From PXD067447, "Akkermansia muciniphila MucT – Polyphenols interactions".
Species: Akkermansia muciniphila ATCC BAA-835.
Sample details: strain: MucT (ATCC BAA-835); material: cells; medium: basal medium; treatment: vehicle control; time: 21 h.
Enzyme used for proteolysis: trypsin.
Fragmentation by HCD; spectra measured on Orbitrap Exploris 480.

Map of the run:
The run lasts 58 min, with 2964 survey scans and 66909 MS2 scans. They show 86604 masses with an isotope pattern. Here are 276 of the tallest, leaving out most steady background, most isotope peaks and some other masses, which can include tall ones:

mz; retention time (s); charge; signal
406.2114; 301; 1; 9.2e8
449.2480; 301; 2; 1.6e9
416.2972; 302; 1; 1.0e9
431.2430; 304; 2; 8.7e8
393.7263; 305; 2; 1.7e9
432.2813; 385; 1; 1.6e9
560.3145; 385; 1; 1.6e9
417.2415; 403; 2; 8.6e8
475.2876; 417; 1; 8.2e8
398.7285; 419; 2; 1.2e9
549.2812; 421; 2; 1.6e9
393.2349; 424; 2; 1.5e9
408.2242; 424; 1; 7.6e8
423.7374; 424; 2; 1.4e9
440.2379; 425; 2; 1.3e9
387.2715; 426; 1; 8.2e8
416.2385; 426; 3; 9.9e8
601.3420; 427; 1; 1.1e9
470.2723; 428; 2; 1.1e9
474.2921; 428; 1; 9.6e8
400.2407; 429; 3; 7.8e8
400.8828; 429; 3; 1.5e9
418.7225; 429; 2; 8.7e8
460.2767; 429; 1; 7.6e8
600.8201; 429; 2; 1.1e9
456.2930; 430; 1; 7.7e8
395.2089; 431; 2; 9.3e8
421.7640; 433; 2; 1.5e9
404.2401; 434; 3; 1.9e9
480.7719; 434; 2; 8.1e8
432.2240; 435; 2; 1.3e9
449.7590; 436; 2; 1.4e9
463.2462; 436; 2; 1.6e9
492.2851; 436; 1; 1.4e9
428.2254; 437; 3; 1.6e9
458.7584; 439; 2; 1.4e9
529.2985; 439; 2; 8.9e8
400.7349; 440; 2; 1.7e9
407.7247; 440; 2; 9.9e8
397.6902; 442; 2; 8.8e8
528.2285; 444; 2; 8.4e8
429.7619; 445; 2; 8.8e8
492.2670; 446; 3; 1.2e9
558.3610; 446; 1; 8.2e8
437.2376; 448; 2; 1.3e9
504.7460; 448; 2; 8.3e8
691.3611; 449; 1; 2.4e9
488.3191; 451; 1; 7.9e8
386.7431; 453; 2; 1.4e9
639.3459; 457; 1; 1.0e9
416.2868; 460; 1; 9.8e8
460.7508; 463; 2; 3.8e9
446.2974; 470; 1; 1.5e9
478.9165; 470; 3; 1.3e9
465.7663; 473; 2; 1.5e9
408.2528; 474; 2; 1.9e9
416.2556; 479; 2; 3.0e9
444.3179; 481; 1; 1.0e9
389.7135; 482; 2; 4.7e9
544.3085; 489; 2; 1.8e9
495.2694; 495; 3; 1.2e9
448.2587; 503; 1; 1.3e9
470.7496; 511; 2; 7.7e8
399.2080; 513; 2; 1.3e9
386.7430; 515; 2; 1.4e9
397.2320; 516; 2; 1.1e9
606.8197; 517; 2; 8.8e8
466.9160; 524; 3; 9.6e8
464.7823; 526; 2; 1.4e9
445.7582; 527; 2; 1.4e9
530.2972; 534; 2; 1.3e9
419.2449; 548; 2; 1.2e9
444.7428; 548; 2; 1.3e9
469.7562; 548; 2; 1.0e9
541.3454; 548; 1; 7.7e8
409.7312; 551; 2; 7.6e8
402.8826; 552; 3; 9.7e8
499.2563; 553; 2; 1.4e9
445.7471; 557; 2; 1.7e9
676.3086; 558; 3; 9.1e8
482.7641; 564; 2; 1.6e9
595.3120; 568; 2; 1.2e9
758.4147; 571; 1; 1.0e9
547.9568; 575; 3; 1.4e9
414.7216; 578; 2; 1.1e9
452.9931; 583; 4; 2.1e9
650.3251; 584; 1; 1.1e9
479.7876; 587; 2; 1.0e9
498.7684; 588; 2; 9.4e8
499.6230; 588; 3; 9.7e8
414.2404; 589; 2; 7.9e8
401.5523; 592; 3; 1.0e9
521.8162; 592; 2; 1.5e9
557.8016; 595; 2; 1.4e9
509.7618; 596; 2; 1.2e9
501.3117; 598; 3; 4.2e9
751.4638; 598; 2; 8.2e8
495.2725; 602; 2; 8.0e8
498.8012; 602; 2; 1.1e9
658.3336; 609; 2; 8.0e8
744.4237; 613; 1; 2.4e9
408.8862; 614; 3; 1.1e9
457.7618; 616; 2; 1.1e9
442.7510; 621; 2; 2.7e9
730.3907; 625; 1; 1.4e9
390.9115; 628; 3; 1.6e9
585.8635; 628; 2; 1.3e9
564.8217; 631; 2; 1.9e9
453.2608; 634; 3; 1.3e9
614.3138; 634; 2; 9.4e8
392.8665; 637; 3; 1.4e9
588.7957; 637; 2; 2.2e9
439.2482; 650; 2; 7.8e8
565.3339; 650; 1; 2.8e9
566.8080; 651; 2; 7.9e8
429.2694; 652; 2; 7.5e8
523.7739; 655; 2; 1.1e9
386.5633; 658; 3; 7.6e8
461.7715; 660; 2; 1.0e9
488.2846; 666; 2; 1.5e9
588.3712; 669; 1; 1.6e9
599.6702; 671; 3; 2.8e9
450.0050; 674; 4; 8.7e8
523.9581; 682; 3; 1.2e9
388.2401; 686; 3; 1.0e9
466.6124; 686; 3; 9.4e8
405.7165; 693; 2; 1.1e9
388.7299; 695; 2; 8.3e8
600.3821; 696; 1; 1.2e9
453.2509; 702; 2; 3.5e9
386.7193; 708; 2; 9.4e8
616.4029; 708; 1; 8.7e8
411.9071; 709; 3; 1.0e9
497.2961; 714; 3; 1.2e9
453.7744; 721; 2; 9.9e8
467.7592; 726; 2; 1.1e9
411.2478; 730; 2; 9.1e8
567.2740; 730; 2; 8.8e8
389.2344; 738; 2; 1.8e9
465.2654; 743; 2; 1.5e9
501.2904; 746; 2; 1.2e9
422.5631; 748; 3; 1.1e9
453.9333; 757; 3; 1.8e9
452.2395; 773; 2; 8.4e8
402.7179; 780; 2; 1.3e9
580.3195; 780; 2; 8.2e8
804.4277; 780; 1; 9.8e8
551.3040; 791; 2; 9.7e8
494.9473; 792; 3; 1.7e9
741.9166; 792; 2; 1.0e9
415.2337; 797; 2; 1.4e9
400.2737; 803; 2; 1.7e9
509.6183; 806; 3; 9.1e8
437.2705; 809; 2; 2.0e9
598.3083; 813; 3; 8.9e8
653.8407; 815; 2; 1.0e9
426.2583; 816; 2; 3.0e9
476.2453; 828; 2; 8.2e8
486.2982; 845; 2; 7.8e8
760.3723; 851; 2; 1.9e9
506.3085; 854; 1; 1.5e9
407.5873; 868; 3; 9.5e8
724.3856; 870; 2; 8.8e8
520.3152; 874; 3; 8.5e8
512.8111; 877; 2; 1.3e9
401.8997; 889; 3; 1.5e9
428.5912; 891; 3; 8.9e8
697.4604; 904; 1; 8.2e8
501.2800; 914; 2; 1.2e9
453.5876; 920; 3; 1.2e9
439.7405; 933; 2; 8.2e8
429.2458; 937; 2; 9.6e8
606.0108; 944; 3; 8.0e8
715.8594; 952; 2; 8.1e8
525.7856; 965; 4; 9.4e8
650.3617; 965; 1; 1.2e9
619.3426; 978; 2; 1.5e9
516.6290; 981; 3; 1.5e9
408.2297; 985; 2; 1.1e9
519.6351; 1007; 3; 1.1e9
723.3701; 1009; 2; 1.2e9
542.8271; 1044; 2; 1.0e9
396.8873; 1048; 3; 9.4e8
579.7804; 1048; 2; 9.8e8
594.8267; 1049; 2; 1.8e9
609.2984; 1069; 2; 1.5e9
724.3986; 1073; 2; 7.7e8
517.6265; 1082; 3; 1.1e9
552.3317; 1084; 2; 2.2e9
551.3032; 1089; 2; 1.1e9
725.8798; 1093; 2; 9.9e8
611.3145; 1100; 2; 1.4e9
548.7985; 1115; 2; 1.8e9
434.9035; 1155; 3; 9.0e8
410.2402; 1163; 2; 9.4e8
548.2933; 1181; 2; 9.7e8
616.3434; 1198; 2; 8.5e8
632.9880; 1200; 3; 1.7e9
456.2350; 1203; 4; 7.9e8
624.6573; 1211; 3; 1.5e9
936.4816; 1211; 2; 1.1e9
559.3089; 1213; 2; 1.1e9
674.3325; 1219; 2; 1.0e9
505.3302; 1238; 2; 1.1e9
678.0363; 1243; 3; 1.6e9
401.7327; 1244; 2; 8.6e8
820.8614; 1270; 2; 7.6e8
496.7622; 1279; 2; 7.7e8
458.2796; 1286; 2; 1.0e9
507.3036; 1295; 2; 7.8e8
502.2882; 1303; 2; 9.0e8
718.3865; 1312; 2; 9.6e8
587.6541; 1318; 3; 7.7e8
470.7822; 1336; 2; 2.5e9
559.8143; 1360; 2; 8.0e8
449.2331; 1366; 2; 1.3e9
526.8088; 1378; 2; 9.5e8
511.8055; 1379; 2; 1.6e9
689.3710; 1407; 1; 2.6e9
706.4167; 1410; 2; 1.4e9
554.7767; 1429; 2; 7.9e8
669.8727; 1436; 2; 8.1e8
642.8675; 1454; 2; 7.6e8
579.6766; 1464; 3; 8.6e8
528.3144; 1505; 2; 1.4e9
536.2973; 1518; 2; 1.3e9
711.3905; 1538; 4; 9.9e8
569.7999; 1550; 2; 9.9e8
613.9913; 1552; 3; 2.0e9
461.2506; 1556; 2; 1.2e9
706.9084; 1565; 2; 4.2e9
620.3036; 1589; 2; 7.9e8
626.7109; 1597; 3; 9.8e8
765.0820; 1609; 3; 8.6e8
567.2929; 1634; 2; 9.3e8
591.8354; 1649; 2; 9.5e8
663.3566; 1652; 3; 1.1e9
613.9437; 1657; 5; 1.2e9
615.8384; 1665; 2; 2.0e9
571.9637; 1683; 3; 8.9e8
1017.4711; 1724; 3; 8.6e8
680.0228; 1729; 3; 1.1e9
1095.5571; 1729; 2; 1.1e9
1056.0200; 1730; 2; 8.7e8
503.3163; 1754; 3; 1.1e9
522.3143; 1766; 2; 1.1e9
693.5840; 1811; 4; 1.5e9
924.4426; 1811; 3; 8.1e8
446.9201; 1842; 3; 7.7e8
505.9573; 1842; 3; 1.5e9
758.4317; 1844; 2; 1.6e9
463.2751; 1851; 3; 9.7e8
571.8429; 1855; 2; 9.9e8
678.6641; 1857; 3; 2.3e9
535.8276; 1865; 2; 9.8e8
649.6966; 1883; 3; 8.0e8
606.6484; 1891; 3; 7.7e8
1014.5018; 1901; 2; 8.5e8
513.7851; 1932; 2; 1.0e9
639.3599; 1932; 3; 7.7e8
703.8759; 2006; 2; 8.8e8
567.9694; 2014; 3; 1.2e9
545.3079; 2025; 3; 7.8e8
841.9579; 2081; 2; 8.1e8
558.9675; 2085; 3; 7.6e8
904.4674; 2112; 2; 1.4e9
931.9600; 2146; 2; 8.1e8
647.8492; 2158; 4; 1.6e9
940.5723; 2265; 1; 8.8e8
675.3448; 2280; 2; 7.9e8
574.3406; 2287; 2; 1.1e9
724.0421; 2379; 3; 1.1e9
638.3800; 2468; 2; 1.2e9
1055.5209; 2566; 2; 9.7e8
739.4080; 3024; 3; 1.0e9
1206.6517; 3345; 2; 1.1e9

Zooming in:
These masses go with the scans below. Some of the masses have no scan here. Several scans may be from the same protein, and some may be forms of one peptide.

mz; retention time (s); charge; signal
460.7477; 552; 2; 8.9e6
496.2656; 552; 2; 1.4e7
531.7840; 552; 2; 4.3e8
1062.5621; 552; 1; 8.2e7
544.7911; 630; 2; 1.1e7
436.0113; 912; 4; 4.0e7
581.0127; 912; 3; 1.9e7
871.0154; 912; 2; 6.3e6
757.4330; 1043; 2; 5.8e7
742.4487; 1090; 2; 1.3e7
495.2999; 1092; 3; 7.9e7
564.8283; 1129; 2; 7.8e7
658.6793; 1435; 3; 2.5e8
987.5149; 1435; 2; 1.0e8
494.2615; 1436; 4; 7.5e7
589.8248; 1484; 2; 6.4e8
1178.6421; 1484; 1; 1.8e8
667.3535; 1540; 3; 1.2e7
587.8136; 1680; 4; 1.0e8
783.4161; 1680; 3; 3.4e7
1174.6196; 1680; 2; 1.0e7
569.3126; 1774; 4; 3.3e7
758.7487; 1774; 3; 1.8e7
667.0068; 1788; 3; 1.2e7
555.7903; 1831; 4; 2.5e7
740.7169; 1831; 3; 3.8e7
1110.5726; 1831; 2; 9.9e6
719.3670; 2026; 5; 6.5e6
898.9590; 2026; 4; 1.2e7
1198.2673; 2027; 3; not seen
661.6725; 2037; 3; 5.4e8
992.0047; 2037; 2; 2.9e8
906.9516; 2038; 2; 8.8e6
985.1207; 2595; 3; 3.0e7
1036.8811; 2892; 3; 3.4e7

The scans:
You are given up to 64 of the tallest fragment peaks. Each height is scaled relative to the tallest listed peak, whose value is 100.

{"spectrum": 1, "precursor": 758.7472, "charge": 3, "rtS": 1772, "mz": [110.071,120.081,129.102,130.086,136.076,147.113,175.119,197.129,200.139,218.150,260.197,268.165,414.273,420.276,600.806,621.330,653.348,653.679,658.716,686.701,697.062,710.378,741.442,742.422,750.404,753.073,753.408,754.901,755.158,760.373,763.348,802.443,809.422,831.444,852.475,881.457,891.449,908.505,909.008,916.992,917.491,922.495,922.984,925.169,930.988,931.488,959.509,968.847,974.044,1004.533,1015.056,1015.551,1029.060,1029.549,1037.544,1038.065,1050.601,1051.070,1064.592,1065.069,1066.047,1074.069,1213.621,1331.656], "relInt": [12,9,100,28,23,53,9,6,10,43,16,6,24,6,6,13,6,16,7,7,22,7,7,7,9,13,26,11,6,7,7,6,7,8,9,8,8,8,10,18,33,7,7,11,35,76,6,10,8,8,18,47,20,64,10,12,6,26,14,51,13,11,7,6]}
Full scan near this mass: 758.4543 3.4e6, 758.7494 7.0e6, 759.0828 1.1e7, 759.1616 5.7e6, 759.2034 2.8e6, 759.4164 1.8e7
Suggested sequence: GEDRIIFKETMDRIGVPVAK
ID confidence: very likely, 90%
Fragment assignments:
ion	m/z
immonium F	120.081
y1-H2O	129.102
y1-NH3	130.086
y1	147.113
y2-H2O	200.139
y2	218.150
int PVA	268.165
y4	414.273
y8++	420.276
precursor-NH3+++	753.073
precursor-NH3+++ isotope	753.408
b7	831.444
y15++	852.475
b15++	881.457
y16++	909.008
b16++	930.988
b16++ isotope	931.488
b18++	1029.060

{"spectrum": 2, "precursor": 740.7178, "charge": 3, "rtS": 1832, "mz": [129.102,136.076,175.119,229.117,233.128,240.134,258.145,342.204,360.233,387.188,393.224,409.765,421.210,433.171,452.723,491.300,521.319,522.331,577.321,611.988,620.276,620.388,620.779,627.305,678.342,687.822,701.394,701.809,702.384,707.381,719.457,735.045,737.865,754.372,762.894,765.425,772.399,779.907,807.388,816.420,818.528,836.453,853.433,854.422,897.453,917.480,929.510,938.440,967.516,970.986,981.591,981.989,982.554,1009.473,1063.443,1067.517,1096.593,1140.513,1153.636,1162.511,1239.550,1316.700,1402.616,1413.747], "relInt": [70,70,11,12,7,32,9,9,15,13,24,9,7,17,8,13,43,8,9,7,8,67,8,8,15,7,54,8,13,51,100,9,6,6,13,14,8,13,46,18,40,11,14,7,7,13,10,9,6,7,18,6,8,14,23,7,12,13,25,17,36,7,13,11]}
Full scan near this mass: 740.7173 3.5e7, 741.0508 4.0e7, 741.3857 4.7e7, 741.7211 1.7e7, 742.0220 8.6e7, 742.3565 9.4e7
Suggested sequence: GSLEKYEPYGDYVVVKFAR
ID confidence: near certain, 99%
Fragment assignments:
ion	m/z
immonium Y	136.076
y1	175.119
b3-H2O	240.134
b3	258.145
y6++	360.233
b4	387.188
y3	393.224
y7++	409.765
int EKY	421.210
int PYGD	433.171
b8++	452.723
y8++	491.300
y4	521.319
y10++	577.321
b11++	620.276
y5	620.388
b11++ isotope	620.779
b6	678.342
b12++	701.809
y12++	707.381
y6	719.457
precursor-NH3+++	735.045
y13-H2O++	762.894
b7	807.388
y7	818.528
y14++	853.433
y15++	917.480
y8	981.591
y10	1153.636
b11	1239.550
y11	1316.700
b12	1402.616
y12	1413.747
Another precursor seems to contribute: STDGGRTWSDVKIAIDDSKIDPSLGATR, charge 4, m/z 741.13; its peaks: y7 701.394, y8 816.420, y9 929.510, b10 1063.443, b11 1162.511

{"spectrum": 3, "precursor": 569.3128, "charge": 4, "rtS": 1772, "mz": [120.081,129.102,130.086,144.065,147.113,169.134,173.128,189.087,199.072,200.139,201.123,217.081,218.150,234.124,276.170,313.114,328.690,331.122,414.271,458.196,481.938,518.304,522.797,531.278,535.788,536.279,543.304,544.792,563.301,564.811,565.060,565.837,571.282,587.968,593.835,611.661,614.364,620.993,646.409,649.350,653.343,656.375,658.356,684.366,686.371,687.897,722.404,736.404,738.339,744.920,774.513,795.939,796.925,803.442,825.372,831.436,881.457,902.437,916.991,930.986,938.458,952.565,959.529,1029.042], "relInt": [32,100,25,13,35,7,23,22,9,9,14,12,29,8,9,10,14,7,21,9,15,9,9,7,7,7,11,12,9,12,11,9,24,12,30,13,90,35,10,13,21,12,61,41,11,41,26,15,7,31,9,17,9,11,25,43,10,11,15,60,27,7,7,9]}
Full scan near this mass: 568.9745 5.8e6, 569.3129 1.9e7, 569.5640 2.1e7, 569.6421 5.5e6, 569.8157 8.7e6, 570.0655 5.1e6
Same neutral mass as scan 1, at another charge and at about the same time. The peaks in common include scan 1's b7, b15++, b16++, b18++, y1, y2 and y4.
Suggested sequence: GEDRIIFKETMDRIGVPVAK
ID confidence: near certain, 99%
Fragment assignments:
ion	m/z
immonium F	120.081
y1-H2O	129.102
y1-NH3	130.086
y1	147.113
y2-H2O	200.139
y2-NH3	201.123
y2	218.150
int FK	276.170
y4	414.271
b4	458.196
y13+++	481.938
y18++++	522.797
b9-H2O++	535.788
b9-NH3++	536.279
y10++	543.304
b9++	544.792
precursor-H2O++++	564.811
precursor-NH3++++	565.060
b5	571.282
b15+++	587.968
y11++	593.835
b16+++	620.993
y12-H2O++	649.350
b17+++	653.343
a6	656.375
y12++	658.356
b6	684.366
b18+++	686.371
y13++	722.404
y14++	795.939
a7	803.442
b7	831.436
b15++	881.457
b16++	930.986
b8	959.529
b18++	1029.042

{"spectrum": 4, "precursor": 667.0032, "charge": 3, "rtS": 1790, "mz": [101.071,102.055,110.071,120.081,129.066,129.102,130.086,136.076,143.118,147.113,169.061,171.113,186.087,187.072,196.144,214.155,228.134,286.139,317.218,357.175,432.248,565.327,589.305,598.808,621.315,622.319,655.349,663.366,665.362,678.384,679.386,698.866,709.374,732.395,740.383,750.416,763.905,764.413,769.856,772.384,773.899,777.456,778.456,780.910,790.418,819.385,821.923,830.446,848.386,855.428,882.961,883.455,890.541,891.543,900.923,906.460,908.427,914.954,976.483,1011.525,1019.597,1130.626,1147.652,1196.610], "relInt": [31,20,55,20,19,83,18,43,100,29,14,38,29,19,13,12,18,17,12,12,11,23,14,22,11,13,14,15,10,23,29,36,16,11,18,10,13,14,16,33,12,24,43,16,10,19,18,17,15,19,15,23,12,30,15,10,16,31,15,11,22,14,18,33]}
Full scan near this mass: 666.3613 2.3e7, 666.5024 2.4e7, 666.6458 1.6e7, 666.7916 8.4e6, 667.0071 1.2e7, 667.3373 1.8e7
Suggested sequence: AVGEVM[Oxidation]SIGQNFKEAFQK
ID confidence: near certain, 99%
Fragment assignments:
ion	m/z
immonium Q	101.071
immonium E	102.055
immonium F	120.081
y1-H2O	129.102
y1-NH3	130.086
a2	143.118
y1	147.113
b2	171.113
b3	228.134
int VGE	286.139
b4	357.175
y10++	598.808
y5	622.319
y11++	655.349
y12++	698.866
y13-CH4SO++	740.383
y6	750.416
y13++	772.384
y14++	821.923
y16++	914.954
y8	1011.525
y10	1196.610
Another precursor seems to contribute: GQQQIVFVDGLK, charge 2, m/z 666.37; its peaks: b2 186.087, y3 317.218, y4 432.248, y6 678.384, y7 777.456, y8 890.541

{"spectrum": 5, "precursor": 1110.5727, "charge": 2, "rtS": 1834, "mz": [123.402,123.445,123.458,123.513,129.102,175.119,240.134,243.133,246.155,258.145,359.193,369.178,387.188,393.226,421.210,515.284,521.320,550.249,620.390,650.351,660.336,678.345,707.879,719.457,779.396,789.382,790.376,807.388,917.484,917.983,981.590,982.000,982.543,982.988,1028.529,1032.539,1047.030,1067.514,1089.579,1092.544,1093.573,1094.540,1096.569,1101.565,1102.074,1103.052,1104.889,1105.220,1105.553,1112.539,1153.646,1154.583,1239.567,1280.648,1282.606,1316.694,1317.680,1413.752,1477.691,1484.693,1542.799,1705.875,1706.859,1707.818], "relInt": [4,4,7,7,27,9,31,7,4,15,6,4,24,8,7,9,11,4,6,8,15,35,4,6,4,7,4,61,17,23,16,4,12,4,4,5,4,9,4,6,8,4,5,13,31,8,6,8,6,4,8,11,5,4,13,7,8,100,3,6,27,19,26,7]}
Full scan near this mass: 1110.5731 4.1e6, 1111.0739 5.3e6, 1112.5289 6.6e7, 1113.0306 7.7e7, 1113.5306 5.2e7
Same neutral mass as scan 2, at another charge and at about the same time. The peaks in common include that scan's y4, y5, y6, y8, y10, y11, y12 and y15++.
Suggested sequence: GSLEKYEPYGDYVVVKFAR
ID confidence: near certain, 99%
Fragment assignments:
ion	m/z
y1	175.119
b3-H2O	240.134
int LE	243.133
y2	246.155
b3	258.145
a4	359.193
b4-H2O	369.178
b4	387.188
y3	393.226
int EKY	421.210
b5	515.284
y4	521.320
int EKYE	550.249
y5	620.390
y11-NH3++	650.351
b6-H2O	660.336
b6	678.345
y6	719.457
a7	779.396
b7-H2O	789.382
b7	807.388
y15++	917.484
y15++ isotope	917.983
y8	981.590
y16++	982.000
b9	1067.514
precursor-H2O++	1101.565
precursor-NH3++	1102.074
y10	1153.646
b11	1239.567
y11	1316.694
y12	1413.752
y13	1542.799
y14	1705.875

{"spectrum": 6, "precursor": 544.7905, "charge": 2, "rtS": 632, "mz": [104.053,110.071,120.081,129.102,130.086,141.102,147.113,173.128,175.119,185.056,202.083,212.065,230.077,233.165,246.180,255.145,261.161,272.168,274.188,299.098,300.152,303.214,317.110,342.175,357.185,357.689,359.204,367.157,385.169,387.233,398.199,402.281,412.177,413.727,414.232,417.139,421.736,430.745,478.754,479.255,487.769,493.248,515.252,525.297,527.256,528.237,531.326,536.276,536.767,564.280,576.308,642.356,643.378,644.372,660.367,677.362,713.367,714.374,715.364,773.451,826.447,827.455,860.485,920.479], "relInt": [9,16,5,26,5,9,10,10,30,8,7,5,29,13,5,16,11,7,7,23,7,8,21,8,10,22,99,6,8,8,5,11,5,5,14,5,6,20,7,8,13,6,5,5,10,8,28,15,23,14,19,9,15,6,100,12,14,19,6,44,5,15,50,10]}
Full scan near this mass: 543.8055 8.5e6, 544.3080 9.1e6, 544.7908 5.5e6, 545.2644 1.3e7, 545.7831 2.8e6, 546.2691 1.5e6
Suggested sequence: [Delta:H(2)C(2)]-AADKLGTQMK
ID confidence: long shot, 35%
Next best: something else, likely, 65%
Fragment assignments:
ion	m/z
immonium M	104.053
y1-H2O	129.102
y1-NH3	130.086
a2	141.102
y1	147.113
b5	525.297
precursor-NH3++	536.276
y5	564.280
y6	677.362
y8	920.479

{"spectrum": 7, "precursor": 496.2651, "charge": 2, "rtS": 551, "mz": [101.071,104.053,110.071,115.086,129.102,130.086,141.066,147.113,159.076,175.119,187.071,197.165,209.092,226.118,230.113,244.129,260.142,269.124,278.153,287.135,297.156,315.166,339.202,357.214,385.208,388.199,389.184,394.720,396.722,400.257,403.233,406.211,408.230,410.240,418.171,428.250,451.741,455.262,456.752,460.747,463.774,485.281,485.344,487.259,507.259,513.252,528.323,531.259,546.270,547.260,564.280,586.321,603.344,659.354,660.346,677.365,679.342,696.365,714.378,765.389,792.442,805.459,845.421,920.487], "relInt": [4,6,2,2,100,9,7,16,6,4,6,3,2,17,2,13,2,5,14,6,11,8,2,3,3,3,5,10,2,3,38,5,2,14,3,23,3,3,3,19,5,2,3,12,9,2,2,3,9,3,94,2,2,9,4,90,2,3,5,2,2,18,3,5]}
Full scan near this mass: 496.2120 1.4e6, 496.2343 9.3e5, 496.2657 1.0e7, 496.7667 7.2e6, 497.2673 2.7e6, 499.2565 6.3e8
Suggested sequence: ADKLGTQMK
ID confidence: near certain, 99%
Fragment assignments:
ion	m/z
immonium Q	101.071
immonium M	104.053
y1-H2O	129.102
y1-NH3	130.086
y1	147.113
a2	159.076
b2	187.071
int TQ	230.113
int DK	244.129
y2-H2O	260.142
int GTQ-H2O	269.124
y2	278.153
int GTQ	287.135
b3-H2O	297.156
b3	315.166
int DKL	357.214
y3-H2O	388.199
y3-NH3	389.184
y7-NH3++	394.720
a4	400.257
y7++	403.233
y3	406.211
b4-H2O	410.240
b4	428.250
y8-H2O++	451.741
y8++	460.747
precursor-H2O++	487.259
y4	507.259
y5-H2O	546.270
y5	564.280
b6	586.321
y6-H2O	659.354
y6	677.365
b7-H2O	696.365
b7	714.378
y7	805.459
b8	845.421
y8	920.487

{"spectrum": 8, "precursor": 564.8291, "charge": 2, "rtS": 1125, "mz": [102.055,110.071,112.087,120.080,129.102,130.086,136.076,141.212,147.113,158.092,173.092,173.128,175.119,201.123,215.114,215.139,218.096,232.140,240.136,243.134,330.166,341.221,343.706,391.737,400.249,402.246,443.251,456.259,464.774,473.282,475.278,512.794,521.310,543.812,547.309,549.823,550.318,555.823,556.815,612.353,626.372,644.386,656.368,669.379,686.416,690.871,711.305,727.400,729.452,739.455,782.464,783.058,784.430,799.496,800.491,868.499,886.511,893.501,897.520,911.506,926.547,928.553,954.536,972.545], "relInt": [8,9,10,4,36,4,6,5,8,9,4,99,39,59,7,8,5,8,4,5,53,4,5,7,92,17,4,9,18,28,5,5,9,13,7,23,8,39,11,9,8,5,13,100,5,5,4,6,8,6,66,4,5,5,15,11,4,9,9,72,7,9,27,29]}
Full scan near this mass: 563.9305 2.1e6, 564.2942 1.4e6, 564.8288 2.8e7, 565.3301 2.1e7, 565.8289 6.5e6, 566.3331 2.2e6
Suggested sequence: SLEIGRAGLGR
ID confidence: near certain, 99%
Fragment assignments:
ion	m/z
immonium E	102.055
immonium R-NH3	112.087
y1-NH3	158.092
a2	173.128
y1	175.119
b2	201.123
y2-NH3	215.114
int LE-CO	215.139
y2	232.140
int LE	243.134
b3	330.166
y7++	343.706
y8-NH3++	391.737
y8++	400.249
y4	402.246
b4	443.251
y5-NH3	456.259
y9++	464.774
y5	473.282
y10-NH3++	512.794
y10++	521.310
precursor-H2O++	555.823
y6-NH3	612.353
b6	656.368
y7-NH3	669.379
b7	727.400
y8-NH3	782.464
b8	784.430
y8	799.496
b9	897.520
y9-NH3	911.506
a10	926.547
b10	954.536

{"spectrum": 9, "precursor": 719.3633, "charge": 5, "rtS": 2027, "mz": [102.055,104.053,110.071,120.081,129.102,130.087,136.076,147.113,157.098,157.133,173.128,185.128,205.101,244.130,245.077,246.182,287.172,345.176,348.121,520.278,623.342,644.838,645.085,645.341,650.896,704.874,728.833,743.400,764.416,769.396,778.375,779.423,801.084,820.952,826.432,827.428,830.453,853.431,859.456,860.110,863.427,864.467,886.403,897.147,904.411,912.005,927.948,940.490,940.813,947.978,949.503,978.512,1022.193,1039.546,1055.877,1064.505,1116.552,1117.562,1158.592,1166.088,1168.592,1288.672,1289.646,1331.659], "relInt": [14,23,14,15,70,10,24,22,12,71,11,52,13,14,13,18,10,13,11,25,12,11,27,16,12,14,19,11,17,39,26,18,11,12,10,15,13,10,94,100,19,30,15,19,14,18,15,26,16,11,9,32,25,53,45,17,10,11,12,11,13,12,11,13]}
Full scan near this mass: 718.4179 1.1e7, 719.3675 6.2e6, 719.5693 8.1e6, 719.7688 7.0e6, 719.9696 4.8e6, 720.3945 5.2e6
Suggested sequence: LASGVTMDELPYWRKGSLEKYEPYGDYVVVK
ID confidence: very likely, 90%
Fragment assignments:
ion	m/z
immonium E	102.055
immonium M	104.053
y1-H2O	129.102
y1-NH3	130.087
immonium Y	136.076
y1	147.113
int GV	157.098
a2	157.133
y3++	173.128
b2	185.128
int SGV	244.130
int DE	245.077
y2	246.182
int SGVT	345.176
int TMD	348.121
y9++	520.278
y7	779.423
y21+++	859.456
b9-H2O	886.403
y22+++	897.147
b9	904.411
y24+++	978.512
y25+++	1022.193
y9	1039.546
y26+++	1055.877
b29+++	1116.552
y19++	1158.592
y10	1168.592
y21++	1288.672
y11	1331.659

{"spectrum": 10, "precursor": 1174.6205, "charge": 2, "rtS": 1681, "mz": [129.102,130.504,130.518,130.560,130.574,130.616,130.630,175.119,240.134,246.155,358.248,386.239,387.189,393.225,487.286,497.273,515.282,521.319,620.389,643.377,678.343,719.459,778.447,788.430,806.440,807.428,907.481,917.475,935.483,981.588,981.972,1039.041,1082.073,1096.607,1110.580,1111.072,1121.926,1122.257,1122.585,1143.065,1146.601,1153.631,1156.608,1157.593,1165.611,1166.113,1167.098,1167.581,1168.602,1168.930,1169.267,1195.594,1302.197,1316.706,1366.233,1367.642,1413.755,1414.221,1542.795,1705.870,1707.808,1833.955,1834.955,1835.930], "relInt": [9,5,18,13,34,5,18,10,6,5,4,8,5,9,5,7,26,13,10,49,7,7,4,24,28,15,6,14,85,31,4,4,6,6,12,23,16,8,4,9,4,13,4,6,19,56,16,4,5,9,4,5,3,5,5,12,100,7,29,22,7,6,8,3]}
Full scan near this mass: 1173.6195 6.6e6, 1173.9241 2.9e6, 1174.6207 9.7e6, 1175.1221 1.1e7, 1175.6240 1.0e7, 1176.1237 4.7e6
Compared with scan 2, this peptide measures about 128.09 Da heavier. The peaks in common include that scan's y4, y5, y6, y8, y10, y11, y12 and y15++. Moved by the same mass: scan 2's b3 to 386.239 (b4 here), b4 to 515.282 (b5 here), b6 to 806.440 (b7 here), b7 to 935.483 (b8 here), b11 to 1367.642 (b12 here).
Suggested sequence: KGSLEKYEPYGDYVVVKFAR
ID confidence: near certain, 99%
Fragment assignments:
ion	m/z
y1	175.119
y2	246.155
b4	386.239
int GSLE	387.189
y3	393.225
a5	487.286
b5-H2O	497.273
b5	515.282
y4	521.319
y5	620.389
b6	643.377
y6	719.459
a7	778.447
b7-H2O	788.430
b7	806.440
y15++	917.475
b8	935.483
y8	981.588
y18++	1082.073
y9	1096.607
y19++	1110.580
y19++ isotope	1111.072
y10	1153.631
precursor-H2O++	1165.611
precursor-NH3++	1166.113
b10	1195.594
y11	1316.706
b12	1367.642
y12	1413.755
y13	1542.795
y14	1705.870
y15	1833.955
y15 isotope	1834.955

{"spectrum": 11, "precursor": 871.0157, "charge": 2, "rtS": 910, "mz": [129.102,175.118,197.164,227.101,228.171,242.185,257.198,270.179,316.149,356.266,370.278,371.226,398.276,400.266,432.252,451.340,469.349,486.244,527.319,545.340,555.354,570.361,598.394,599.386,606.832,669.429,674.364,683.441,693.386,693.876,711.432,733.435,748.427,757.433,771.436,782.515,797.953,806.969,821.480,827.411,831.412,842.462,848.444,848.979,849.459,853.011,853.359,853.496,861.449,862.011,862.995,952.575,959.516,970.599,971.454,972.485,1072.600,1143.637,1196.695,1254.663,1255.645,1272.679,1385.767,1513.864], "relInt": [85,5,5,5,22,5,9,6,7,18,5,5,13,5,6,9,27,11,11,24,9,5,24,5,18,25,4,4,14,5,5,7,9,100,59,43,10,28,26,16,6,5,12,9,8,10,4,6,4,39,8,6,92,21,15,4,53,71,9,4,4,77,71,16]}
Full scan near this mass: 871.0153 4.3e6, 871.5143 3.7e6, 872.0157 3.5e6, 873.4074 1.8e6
Suggested sequence: VKKLEALSTPELREK
ID confidence: near certain, 99%
Fragment assignments:
ion	m/z
y1-H2O	129.102
int PE	227.101
b2	228.171
int KL	242.185
int KK	257.198
b3	356.266
int KKL	370.278
int KLE	371.226
y3	432.252
b4-H2O	451.340
b4	469.349
y4	545.340
b5	598.394
b6	669.429
y12++	693.386
b13++	733.435
y13-H2O++	748.427
y13++	757.433
y6	771.436
b7	782.515
y14++	821.480
precursor-H2O++	862.011
b9-H2O	952.575
y8	959.516
b9	970.599
y9	1072.600
y10	1143.637
b11	1196.695
y11-H2O	1254.663
y11-NH3	1255.645
y11	1272.679
y12	1385.767
y13	1513.864

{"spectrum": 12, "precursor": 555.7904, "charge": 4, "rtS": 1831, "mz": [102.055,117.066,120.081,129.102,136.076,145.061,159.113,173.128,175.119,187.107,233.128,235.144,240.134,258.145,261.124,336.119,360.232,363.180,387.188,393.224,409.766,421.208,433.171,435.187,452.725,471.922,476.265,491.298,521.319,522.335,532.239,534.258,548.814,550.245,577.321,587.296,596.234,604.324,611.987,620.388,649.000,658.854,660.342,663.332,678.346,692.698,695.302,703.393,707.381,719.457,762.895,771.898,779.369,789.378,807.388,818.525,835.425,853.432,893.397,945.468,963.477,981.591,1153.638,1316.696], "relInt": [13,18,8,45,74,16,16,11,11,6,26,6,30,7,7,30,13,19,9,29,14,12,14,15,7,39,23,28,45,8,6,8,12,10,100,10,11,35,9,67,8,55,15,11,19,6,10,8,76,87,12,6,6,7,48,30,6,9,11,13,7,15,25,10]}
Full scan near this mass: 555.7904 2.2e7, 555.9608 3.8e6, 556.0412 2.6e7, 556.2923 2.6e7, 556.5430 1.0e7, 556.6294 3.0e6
Same neutral mass as scan 2, at another charge and at about the same time. Shared peaks include that scan's y7++, y8, y8++, y10, y10++, y11, y12++ and y14++.
Suggested sequence: GSLEKYEPYGDYVVVKFAR
ID confidence: near certain, 99%
Fragment assignments:
ion	m/z
immonium E	102.055
a2	117.066
immonium F	120.081
immonium Y	136.076
b2	145.061
y1	175.119
int PY-CO	233.128
b3-H2O	240.134
b3	258.145
int PY	261.124
int YGD	336.119
y6++	360.232
b4	387.188
y3	393.224
y7++	409.766
int EKY	421.208
int PYGD	433.171
int GDYV	435.187
b8++	452.725
y12+++	471.922
y8++	491.298
y4	521.319
b9++	534.258
y9++	548.814
y10++	577.321
int PYGDY	596.234
y15+++	611.987
y5	620.388
y11++	658.854
b6-H2O	660.342
b6	678.346
y17+++	692.698
int PYGDYV	695.302
y12++	707.381
y6	719.457
y13-H2O++	762.895
y13++	771.898
b7-H2O	789.378
b7	807.388
y7	818.525
y14++	853.432
y8	981.591
y10	1153.638
y11	1316.696

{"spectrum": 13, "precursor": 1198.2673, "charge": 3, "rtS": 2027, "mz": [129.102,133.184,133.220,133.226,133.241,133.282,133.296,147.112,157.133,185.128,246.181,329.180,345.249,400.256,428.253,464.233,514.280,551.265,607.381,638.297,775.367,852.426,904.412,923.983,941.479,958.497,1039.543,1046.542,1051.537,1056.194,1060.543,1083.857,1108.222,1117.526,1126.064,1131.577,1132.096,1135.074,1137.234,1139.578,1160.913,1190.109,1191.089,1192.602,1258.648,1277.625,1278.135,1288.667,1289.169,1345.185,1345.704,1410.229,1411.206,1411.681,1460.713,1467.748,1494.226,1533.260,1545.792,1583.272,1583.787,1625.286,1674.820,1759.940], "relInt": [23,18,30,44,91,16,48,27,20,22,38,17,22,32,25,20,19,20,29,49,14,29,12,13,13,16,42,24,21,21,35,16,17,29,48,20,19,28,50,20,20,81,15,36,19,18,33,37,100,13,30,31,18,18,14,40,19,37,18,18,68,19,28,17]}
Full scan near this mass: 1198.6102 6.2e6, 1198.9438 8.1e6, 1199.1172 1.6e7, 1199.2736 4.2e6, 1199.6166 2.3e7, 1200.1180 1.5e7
Same neutral mass as scan 9, in a different charge state and at about the same time. The peaks in common include that scan's b2, b9, y1, y2, y9 and y21++.
Suggested sequence: LASGVTMDELPYWRKGSLEKYEPYGDYVVVK
ID confidence: very likely, 90%
Fragment assignments:
ion	m/z
y1-H2O	129.102
y1	147.112
a2	157.133
b2	185.128
y2	246.181
b4	329.180
y3	345.249
a5	400.256
b5	428.253
y5	607.381
b8	775.367
b9	904.412
y9	1039.543
b20++	1131.577
precursor-NH3+++	1192.602
b12	1277.625
y21++	1288.667
y21++ isotope	1289.169
y22++	1345.185
y26++	1583.272
Another precursor seems to contribute: GAQKEAAERFGISTVTISSWMK, charge 2, m/z 1199.12; its peaks: y3 464.233, y4 551.265, y5 638.297, y7 852.426, b9 941.479, y10 1139.578, b12 1258.648, b15 1545.792, b17 1759.940

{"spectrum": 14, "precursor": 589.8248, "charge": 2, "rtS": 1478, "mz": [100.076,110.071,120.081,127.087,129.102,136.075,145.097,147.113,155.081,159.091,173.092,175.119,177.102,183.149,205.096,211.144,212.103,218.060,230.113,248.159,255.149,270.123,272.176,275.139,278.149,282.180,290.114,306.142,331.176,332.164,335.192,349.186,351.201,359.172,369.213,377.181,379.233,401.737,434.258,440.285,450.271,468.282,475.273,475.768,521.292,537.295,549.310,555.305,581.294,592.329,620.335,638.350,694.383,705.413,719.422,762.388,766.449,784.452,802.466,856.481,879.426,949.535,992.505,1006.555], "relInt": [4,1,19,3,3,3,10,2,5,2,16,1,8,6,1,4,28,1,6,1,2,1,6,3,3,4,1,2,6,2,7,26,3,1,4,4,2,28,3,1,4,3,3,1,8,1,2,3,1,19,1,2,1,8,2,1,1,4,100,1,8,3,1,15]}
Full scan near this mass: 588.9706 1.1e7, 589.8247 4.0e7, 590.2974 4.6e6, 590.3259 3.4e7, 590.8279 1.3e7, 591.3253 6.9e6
Suggested sequence: ATGFPIASVSTK
ID confidence: near certain, 99%
Fragment assignments:
ion	m/z
immonium F	120.081
y1-H2O	129.102
a2	145.097
y1	147.113
b2-H2O	155.081
b2	173.092
int GF-CO	177.102
int PI-CO	183.149
int GF	205.096
int PI	211.144
b3-H2O	212.103
b3	230.113
y2	248.159
int PIA	282.180
int TGF	306.142
y3	335.192
a4	349.186
b4-H2O	359.172
int PIAS	369.213
b4	377.181
y8++	401.737
y4	434.258
int PIASV	468.282
y9++	475.273
y5	521.292
y6	592.329
y7	705.413
y8-H2O	784.452
y8	802.466
y9	949.535
y10	1006.555

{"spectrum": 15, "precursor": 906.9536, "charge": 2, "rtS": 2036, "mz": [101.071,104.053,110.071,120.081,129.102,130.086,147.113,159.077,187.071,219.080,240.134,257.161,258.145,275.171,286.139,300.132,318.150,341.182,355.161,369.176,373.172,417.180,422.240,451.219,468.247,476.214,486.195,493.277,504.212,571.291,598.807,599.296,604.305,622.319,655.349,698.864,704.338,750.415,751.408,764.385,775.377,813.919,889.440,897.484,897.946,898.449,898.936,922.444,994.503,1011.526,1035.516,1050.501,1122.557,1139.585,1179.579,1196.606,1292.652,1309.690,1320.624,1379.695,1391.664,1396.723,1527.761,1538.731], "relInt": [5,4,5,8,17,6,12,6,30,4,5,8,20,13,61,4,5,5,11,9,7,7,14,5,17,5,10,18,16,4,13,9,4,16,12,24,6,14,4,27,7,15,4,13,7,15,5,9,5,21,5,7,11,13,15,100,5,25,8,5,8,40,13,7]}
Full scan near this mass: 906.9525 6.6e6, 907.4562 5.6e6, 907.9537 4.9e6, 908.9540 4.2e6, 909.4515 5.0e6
Compared with scan 4, this peptide measures about 186.10 Da lighter. Shared peaks include that scan's y1, y5, y6, y8, y10, y10++, y11++ and y12++.
Suggested sequence: GEVMSIGQNFKEAFQK
ID confidence: near certain, 99%
Fragment assignments:
ion	m/z
immonium Q	101.071
immonium M	104.053
immonium F	120.081
y1-H2O	129.102
y1-NH3	130.086
y1	147.113
a2	159.077
b2	187.071
int MS	219.080
y2-H2O	257.161
a3	258.145
y2	275.171
b3	286.139
int GQN	300.132
int VMS	318.150
b4	417.180
y3	422.240
a5	476.214
y4	493.277
b5	504.212
y10++	598.807
y5-H2O	604.305
y5	622.319
y11++	655.349
y12++	698.864
y6	750.415
y13++	764.385
y14++	813.919
y7	897.484
precursor-H2O++	897.946
y8-NH3	994.503
y8	1011.526
y9-NH3	1122.557
y9	1139.585
y10-NH3	1179.579
y10	1196.606
y11-NH3	1292.652
y11	1309.690
b12	1320.624
y12-NH3	1379.695
b13	1391.664
y12	1396.723
y13	1527.761
b14	1538.731

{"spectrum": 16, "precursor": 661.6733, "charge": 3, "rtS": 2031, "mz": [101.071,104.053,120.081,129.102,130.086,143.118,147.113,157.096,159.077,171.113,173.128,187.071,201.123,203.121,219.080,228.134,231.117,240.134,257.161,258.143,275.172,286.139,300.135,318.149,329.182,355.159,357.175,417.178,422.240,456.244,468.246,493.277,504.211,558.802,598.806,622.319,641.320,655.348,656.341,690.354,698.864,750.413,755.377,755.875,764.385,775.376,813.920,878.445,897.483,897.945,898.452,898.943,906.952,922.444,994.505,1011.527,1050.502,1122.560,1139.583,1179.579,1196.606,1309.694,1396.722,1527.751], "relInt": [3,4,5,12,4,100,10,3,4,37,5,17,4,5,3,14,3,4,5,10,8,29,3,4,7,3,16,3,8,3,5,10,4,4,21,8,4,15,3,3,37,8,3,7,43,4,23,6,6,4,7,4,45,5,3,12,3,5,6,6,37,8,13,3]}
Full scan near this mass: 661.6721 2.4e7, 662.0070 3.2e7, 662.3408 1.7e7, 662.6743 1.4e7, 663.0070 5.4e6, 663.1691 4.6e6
Compared with scan 4, this peptide measures about 15.99 Da lighter. Shared peaks include that scan's y1, y5, y6, y8, y10, y10++, y11++ and y12++. Shifted by that mass, divided by the ion's charge: scan 4's y13++ to 764.385, y14++ to 813.920, y16++ to 906.952.
Suggested sequence: AVGEVMSIGQNFKEAFQK
ID confidence: near certain, 99%
Fragment assignments:
ion	m/z
immonium Q	101.071
immonium M	104.053
immonium F	120.081
y1-H2O	129.102
y1-NH3	130.086
a2	143.118
y1	147.113
int VG	157.096
int GE-CO	159.077
b2	171.113
int SI-CO	173.128
int GE	187.071
int SI	201.123
int VM-CO	203.121
int MS	219.080
b3	228.134
int VM	231.117
y2-H2O	257.161
y2-NH3	258.143
y2	275.172
int VGE	286.139
int VMS-H2O	300.135
int VMS	318.149
a4	329.182
b4	357.175
int GEVM	417.178
y3	422.240
b5	456.244
y4	493.277
y10++	598.806
y5	622.319
y11++	655.348
y12-NH3++	690.354
y12++	698.864
y6	750.413
y13-H2O++	755.377
y13-NH3++	755.875
y13++	764.385
y14++	813.920
y15++	878.445
y7	897.483
y16-H2O++	897.945
y16-H2O++ isotope	898.452
y16++	906.952
y8-NH3	994.505
y8	1011.527
y9-NH3	1122.560
y9	1139.583
y10-NH3	1179.579
y10	1196.606
y11	1309.694
y12	1396.722
y13	1527.751

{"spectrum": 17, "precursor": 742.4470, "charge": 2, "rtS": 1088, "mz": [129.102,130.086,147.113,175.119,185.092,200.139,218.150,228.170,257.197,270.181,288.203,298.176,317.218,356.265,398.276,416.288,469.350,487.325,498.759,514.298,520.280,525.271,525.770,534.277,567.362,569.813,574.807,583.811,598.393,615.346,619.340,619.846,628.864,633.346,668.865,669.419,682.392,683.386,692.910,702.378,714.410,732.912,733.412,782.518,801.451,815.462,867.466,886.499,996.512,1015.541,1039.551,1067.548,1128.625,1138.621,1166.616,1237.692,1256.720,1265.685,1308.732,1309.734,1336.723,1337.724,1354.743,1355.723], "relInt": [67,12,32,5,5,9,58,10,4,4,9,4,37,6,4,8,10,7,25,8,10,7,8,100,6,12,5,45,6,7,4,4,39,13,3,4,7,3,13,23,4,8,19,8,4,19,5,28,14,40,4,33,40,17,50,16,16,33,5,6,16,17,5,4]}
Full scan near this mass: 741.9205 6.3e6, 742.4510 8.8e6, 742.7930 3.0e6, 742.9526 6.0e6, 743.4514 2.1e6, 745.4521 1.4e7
Against scan 11, the neutral mass is about 257.14 Da lighter. Recurring here: that scan's b2, b3, b4, b5 and b7. Shifted by that mass: that scan's y3 to 175.119 (y1 here), y4 to 288.203 (y2 here), y6 to 514.298 (y4 here), y8 to 702.378 (y6 here), y9 to 815.462 (y7 here).
Suggested sequence: VKKLEALSTPELR
ID confidence: near certain, 99%
Fragment assignments:
ion	m/z
y1	175.119
b2	228.170
y2	288.203
b3	356.265
b4	469.350
y4	514.298
b5	598.393
y5	615.346
y11++	628.864
y12++	692.910
y6	702.378
b7	782.518
y7	815.462
y8	886.499
y9	1015.541
y10	1128.625
y11	1256.720

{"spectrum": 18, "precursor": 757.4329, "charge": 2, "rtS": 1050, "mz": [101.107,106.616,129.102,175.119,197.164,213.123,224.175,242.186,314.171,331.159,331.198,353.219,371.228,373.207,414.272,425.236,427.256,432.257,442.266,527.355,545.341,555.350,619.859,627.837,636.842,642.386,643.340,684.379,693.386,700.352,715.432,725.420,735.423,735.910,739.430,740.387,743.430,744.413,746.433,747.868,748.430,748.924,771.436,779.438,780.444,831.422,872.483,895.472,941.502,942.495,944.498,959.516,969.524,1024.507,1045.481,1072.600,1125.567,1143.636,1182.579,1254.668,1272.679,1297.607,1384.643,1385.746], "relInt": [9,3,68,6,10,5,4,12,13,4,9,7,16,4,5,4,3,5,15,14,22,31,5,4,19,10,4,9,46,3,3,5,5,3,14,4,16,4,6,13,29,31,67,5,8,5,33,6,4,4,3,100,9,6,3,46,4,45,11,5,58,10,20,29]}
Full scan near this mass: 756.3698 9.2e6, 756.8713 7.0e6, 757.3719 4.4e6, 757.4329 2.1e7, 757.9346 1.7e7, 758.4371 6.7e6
Against scan 11, the neutral mass is about 227.17 Da lighter. Shared peaks include that scan's y3, y4, y6, y8, y9, y10, y11 and y12++. Moved by the same mass: that scan's b4 to 242.186 (b2 here), b5 to 371.228 (b3 here), b6 to 442.266 (b4 here), b7 to 555.350 (b5 here), b9 to 743.430 (b7 here).
Suggested sequence: KLEALSTPELREK
ID confidence: near certain, 99%
Fragment assignments:
ion	m/z
a1	101.107
y1-H2O	129.102
b2-H2O	224.175
b2	242.186
int LEA	314.171
b3-H2O	353.219
b3	371.228
int ALST	373.207
a4	414.272
b4-NH3	425.236
int LEAL	427.256
y3	432.257
b4	442.266
a5	527.355
y4	545.341
b5	555.350
b11++	619.859
y11-H2O++	627.837
y11++	636.842
b6	642.386
b12++	684.379
y12++	693.386
a7	715.432
b7-H2O	725.420
b7	743.430
precursor-H2O++	748.430
precursor-NH3++	748.924
y6	771.436
y7	872.483
y8-H2O	941.502
y8-NH3	942.495
y8	959.516
b9	969.524
y9	1072.600
y10	1143.636
y11-H2O	1254.668
y11	1272.679

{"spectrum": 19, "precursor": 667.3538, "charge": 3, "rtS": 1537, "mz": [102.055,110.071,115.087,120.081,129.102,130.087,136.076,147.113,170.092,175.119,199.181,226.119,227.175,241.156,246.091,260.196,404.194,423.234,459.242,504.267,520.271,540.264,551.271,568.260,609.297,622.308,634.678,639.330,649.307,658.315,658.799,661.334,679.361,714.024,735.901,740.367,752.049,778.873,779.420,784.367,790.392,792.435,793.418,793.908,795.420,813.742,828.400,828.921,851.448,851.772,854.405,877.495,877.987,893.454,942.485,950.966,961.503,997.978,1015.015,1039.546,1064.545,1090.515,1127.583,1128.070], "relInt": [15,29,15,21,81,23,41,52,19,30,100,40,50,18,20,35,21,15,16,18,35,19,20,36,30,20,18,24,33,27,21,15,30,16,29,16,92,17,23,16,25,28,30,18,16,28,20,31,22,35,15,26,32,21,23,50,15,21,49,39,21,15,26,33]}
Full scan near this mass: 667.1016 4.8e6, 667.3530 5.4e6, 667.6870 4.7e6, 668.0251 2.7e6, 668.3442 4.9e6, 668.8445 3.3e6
Suggested sequence: no confident match

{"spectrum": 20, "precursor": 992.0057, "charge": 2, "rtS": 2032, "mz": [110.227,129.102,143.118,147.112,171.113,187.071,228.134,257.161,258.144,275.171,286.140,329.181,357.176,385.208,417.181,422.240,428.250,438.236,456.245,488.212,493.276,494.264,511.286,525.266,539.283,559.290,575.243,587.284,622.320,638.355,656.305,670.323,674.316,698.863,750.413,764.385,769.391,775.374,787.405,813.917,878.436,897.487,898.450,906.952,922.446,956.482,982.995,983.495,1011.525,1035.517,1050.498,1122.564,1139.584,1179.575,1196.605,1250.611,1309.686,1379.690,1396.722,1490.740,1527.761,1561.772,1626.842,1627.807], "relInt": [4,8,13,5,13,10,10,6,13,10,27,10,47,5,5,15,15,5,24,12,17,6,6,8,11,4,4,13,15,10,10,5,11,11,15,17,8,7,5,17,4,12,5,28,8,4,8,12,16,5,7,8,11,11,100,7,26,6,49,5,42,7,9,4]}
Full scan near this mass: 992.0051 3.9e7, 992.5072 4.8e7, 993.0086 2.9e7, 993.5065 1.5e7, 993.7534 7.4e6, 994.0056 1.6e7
Same neutral mass as scan 16, at another charge and at about the same time. Shared peaks include that scan's y11, y12, y12++, y13, y13++, y14++, y15++ and y16++.
Suggested sequence: AVGEVMSIGQNFKEAFQK
ID confidence: near certain, 99%
Fragment assignments:
ion	m/z
y1-H2O	129.102
a2	143.118
y1	147.112
b2	171.113
int GE	187.071
b3	228.134
y2-H2O	257.161
y2-NH3	258.144
y2	275.171
int VGE	286.140
a4	329.181
b4	357.176
int VGEV	385.208
int GEVM	417.181
y3	422.240
a5	428.250
b5-H2O	438.236
b5	456.245
y4	493.276
a6	559.290
b6	587.284
y5	622.320
b7-H2O	656.305
b7	674.316
y12++	698.863
y6	750.413
y13++	764.385
b8-H2O	769.391
b8	787.405
y14++	813.917
y15++	878.436
y7	897.487
y16++	906.952
y17++	956.482
precursor-H2O++	982.995
precursor-NH3++	983.495
y8	1011.525
y9-NH3	1122.564
y9	1139.584
y10-NH3	1179.575
y10	1196.605
y11	1309.686
y12-NH3	1379.690
y12	1396.722
b14	1490.740
y13	1527.761
b15	1561.772
y14	1626.842

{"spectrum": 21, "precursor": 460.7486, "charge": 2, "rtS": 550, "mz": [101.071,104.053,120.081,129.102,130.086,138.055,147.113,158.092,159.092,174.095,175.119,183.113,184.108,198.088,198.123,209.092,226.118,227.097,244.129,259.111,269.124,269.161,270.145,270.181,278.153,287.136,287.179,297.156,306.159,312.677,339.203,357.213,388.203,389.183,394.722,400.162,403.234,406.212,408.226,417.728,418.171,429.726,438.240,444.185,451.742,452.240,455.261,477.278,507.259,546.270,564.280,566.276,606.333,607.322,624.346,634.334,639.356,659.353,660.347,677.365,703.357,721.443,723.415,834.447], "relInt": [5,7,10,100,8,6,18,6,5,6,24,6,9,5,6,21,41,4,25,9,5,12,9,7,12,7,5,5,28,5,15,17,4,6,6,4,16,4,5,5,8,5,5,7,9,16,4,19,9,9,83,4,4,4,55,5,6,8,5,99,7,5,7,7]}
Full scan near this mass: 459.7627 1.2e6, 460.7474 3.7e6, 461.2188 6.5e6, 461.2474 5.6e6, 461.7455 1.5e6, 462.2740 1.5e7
Relative to scan 7, this peptide measures about 71.03 Da lighter. The two peak together, so the shorter may have broken off the longer in the ion source. Recurring here: scan 7's y1, y2, y3, y4, y5, y6 and y7++. Moved by the same mass: that scan's b3 to 244.129 (b2 here), b4 to 357.213 (b3 here).
Suggested sequence: DKLGTQMK
ID confidence: near certain, 99%
Fragment assignments:
ion	m/z
immonium Q	101.071
immonium M	104.053
y1-H2O	129.102
y1-NH3	130.086
y1	147.113
b2-H2O	226.118
b2	244.129
int GTQ-H2O	269.124
y2	278.153
int GTQ	287.136
b3-H2O	339.203
b3	357.213
y3-H2O	388.203
y3-NH3	389.183
y7-NH3++	394.722
y7++	403.234
y3	406.212
precursor-H2O++	451.742
y4	507.259
y5-H2O	546.270
y5	564.280
y6-H2O	659.353
y6	677.365

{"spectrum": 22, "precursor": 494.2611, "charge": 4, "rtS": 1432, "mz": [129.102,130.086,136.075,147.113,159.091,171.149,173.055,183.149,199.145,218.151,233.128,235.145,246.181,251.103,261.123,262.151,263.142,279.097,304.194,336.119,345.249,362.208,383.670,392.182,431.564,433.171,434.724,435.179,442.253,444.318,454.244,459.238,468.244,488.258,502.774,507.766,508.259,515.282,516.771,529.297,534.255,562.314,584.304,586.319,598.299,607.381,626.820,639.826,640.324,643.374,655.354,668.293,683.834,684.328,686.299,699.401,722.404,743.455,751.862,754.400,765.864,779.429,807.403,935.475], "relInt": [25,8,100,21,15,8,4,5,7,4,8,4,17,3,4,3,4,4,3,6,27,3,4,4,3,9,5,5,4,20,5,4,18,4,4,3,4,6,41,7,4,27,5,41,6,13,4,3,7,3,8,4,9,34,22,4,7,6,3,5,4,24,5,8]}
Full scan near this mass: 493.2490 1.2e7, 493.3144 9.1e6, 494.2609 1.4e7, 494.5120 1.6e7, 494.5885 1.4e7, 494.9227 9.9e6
Compared with scan 10, the neutral mass is about 374.21 Da lighter. Shared peaks include scan 10's b5, b6 and b8. Shifted by that mass: scan 10's y4 to 147.113 (y1 here), y5 to 246.181 (y2 here), y6 to 345.249 (y3 here), y8 to 607.381 (y5 here), y9 to 722.404 (y6 here).
Suggested sequence: KGSLEKYEPYGDYVVVK
ID confidence: near certain, 99%
Fragment assignments:
ion	m/z
y1-H2O	129.102
y1-NH3	130.086
immonium Y	136.075
y1	147.113
int VV-CO	171.149
int GD	173.055
int VV	199.145
int PY-CO	233.128
y2	246.181
int DY-CO	251.103
int PY	261.123
int DY	279.097
y5++	304.194
int YGD	336.119
y3	345.249
int YVV	362.208
int PYGD	433.171
y4	444.318
b8-H2O++	459.238
b8++	468.244
b9-H2O++	507.766
b9-NH3++	508.259
b5	515.282
b9++	516.771
b10++	598.299
y5	607.381
b11++	626.820
b6	643.374
b12++	684.328
y6	722.404
b13++	765.864
y7	779.429
b8	935.475

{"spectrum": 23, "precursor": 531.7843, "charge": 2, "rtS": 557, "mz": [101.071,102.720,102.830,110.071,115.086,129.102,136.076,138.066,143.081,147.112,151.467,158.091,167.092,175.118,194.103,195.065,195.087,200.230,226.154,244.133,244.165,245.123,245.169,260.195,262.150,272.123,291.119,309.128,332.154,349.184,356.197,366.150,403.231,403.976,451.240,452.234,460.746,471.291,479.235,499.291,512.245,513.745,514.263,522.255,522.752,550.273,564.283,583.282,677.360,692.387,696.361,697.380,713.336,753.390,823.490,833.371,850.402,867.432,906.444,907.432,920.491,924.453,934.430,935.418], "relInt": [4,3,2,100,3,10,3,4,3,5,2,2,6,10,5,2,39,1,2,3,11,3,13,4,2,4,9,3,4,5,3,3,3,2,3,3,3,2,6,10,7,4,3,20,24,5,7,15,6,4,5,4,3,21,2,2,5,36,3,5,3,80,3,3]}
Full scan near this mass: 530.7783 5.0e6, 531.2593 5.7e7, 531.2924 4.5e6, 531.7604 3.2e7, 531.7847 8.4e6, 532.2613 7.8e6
Compared with scan 7, this peptide measures about 71.04 Da heavier. The two peak together, so the shorter may have broken off the longer in the ion source. The peaks in common include scan 7's y1, y5, y6, y7++, y8 and y8++. Shifted by that mass: scan 7's b4 to 499.291 (b5 here).
Suggested sequence: AADKLGTQMK
ID confidence: very likely, 90%
Fragment assignments:
ion	m/z
immonium Q	101.071
a2	115.086
y1-H2O	129.102
b2	143.081
y1	147.112
y7++	403.231
y8-NH3++	452.234
y8++	460.746
a5	471.291
b5	499.291
y5	564.283
y6	677.360
y8	920.491
Another precursor seems to contribute: HGNGLAYSSR, charge 2, m/z 531.26; its peaks: y1 175.118, b2 195.087, y2 262.150, b3 309.128, y3 349.184, b4 366.150, b5 479.235, y4 512.245, b6 550.273, y5 583.282, y6 696.361, b7 713.336, y7 753.390, y8 867.432, y9 924.453

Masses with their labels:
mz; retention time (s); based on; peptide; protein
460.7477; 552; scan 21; DKLGTQMK; carB
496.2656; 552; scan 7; ADKLGTQMK; carB
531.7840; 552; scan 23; AADKLGTQMK; carB
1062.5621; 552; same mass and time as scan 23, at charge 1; AADKLGTQMK; carB
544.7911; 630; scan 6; [Delta:H(2)C(2)]-AADKLGTQMK (only a guess); carB, if the peptide is right
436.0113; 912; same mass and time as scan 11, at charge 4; VKKLEALSTPELREK; carB
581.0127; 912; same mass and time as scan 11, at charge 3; VKKLEALSTPELREK; carB
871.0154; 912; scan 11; VKKLEALSTPELREK; carB
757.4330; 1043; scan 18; KLEALSTPELREK; carB
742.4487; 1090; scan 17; VKKLEALSTPELR; carB
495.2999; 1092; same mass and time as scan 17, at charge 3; VKKLEALSTPELR; carB
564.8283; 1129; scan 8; SLEIGRAGLGR; carB
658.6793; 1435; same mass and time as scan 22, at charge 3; KGSLEKYEPYGDYVVVK; carB
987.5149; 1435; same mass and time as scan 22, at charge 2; KGSLEKYEPYGDYVVVK; carB
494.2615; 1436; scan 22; KGSLEKYEPYGDYVVVK; carB
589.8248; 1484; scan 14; ATGFPIASVSTK; carB
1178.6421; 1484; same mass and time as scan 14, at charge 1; ATGFPIASVSTK; carB
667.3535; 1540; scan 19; unknown; -
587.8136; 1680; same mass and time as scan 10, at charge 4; KGSLEKYEPYGDYVVVKFAR; carB
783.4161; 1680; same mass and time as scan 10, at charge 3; KGSLEKYEPYGDYVVVKFAR; carB
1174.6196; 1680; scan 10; KGSLEKYEPYGDYVVVKFAR; carB
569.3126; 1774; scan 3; GEDRIIFKETMDRIGVPVAK; carB
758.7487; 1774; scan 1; GEDRIIFKETMDRIGVPVAK; carB
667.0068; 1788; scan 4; AVGEVM[Oxidation]SIGQNFKEAFQK; carB
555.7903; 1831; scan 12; GSLEKYEPYGDYVVVKFAR; carB
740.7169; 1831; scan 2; GSLEKYEPYGDYVVVKFAR; carB
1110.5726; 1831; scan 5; GSLEKYEPYGDYVVVKFAR; carB
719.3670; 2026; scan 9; LASGVTMDELPYWRKGSLEKYEPYGDYVVVK; carB
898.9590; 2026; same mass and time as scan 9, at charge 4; LASGVTMDELPYWRKGSLEKYEPYGDYVVVK; carB
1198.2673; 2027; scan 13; LASGVTMDELPYWRKGSLEKYEPYGDYVVVK; carB
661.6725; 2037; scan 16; AVGEVMSIGQNFKEAFQK; carB
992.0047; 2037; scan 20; AVGEVMSIGQNFKEAFQK; carB
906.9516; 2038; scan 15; GEVMSIGQNFKEAFQK; carB
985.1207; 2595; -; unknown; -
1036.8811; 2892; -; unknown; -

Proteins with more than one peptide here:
- Scans 1, 2, 3, 4, 5, 7, 8, 9, 10, 11, 12, 13, 14, 15, 16, 17, 18, 20, 21, 22 and 23: 15 peptides of Carbamoyl phosphate synthase large chain (carB, B2UPH5). These scans cover residues 126-145, 313-358, 367-394 and 398-423 of its 1064 residues. Scan 6 may belong here too.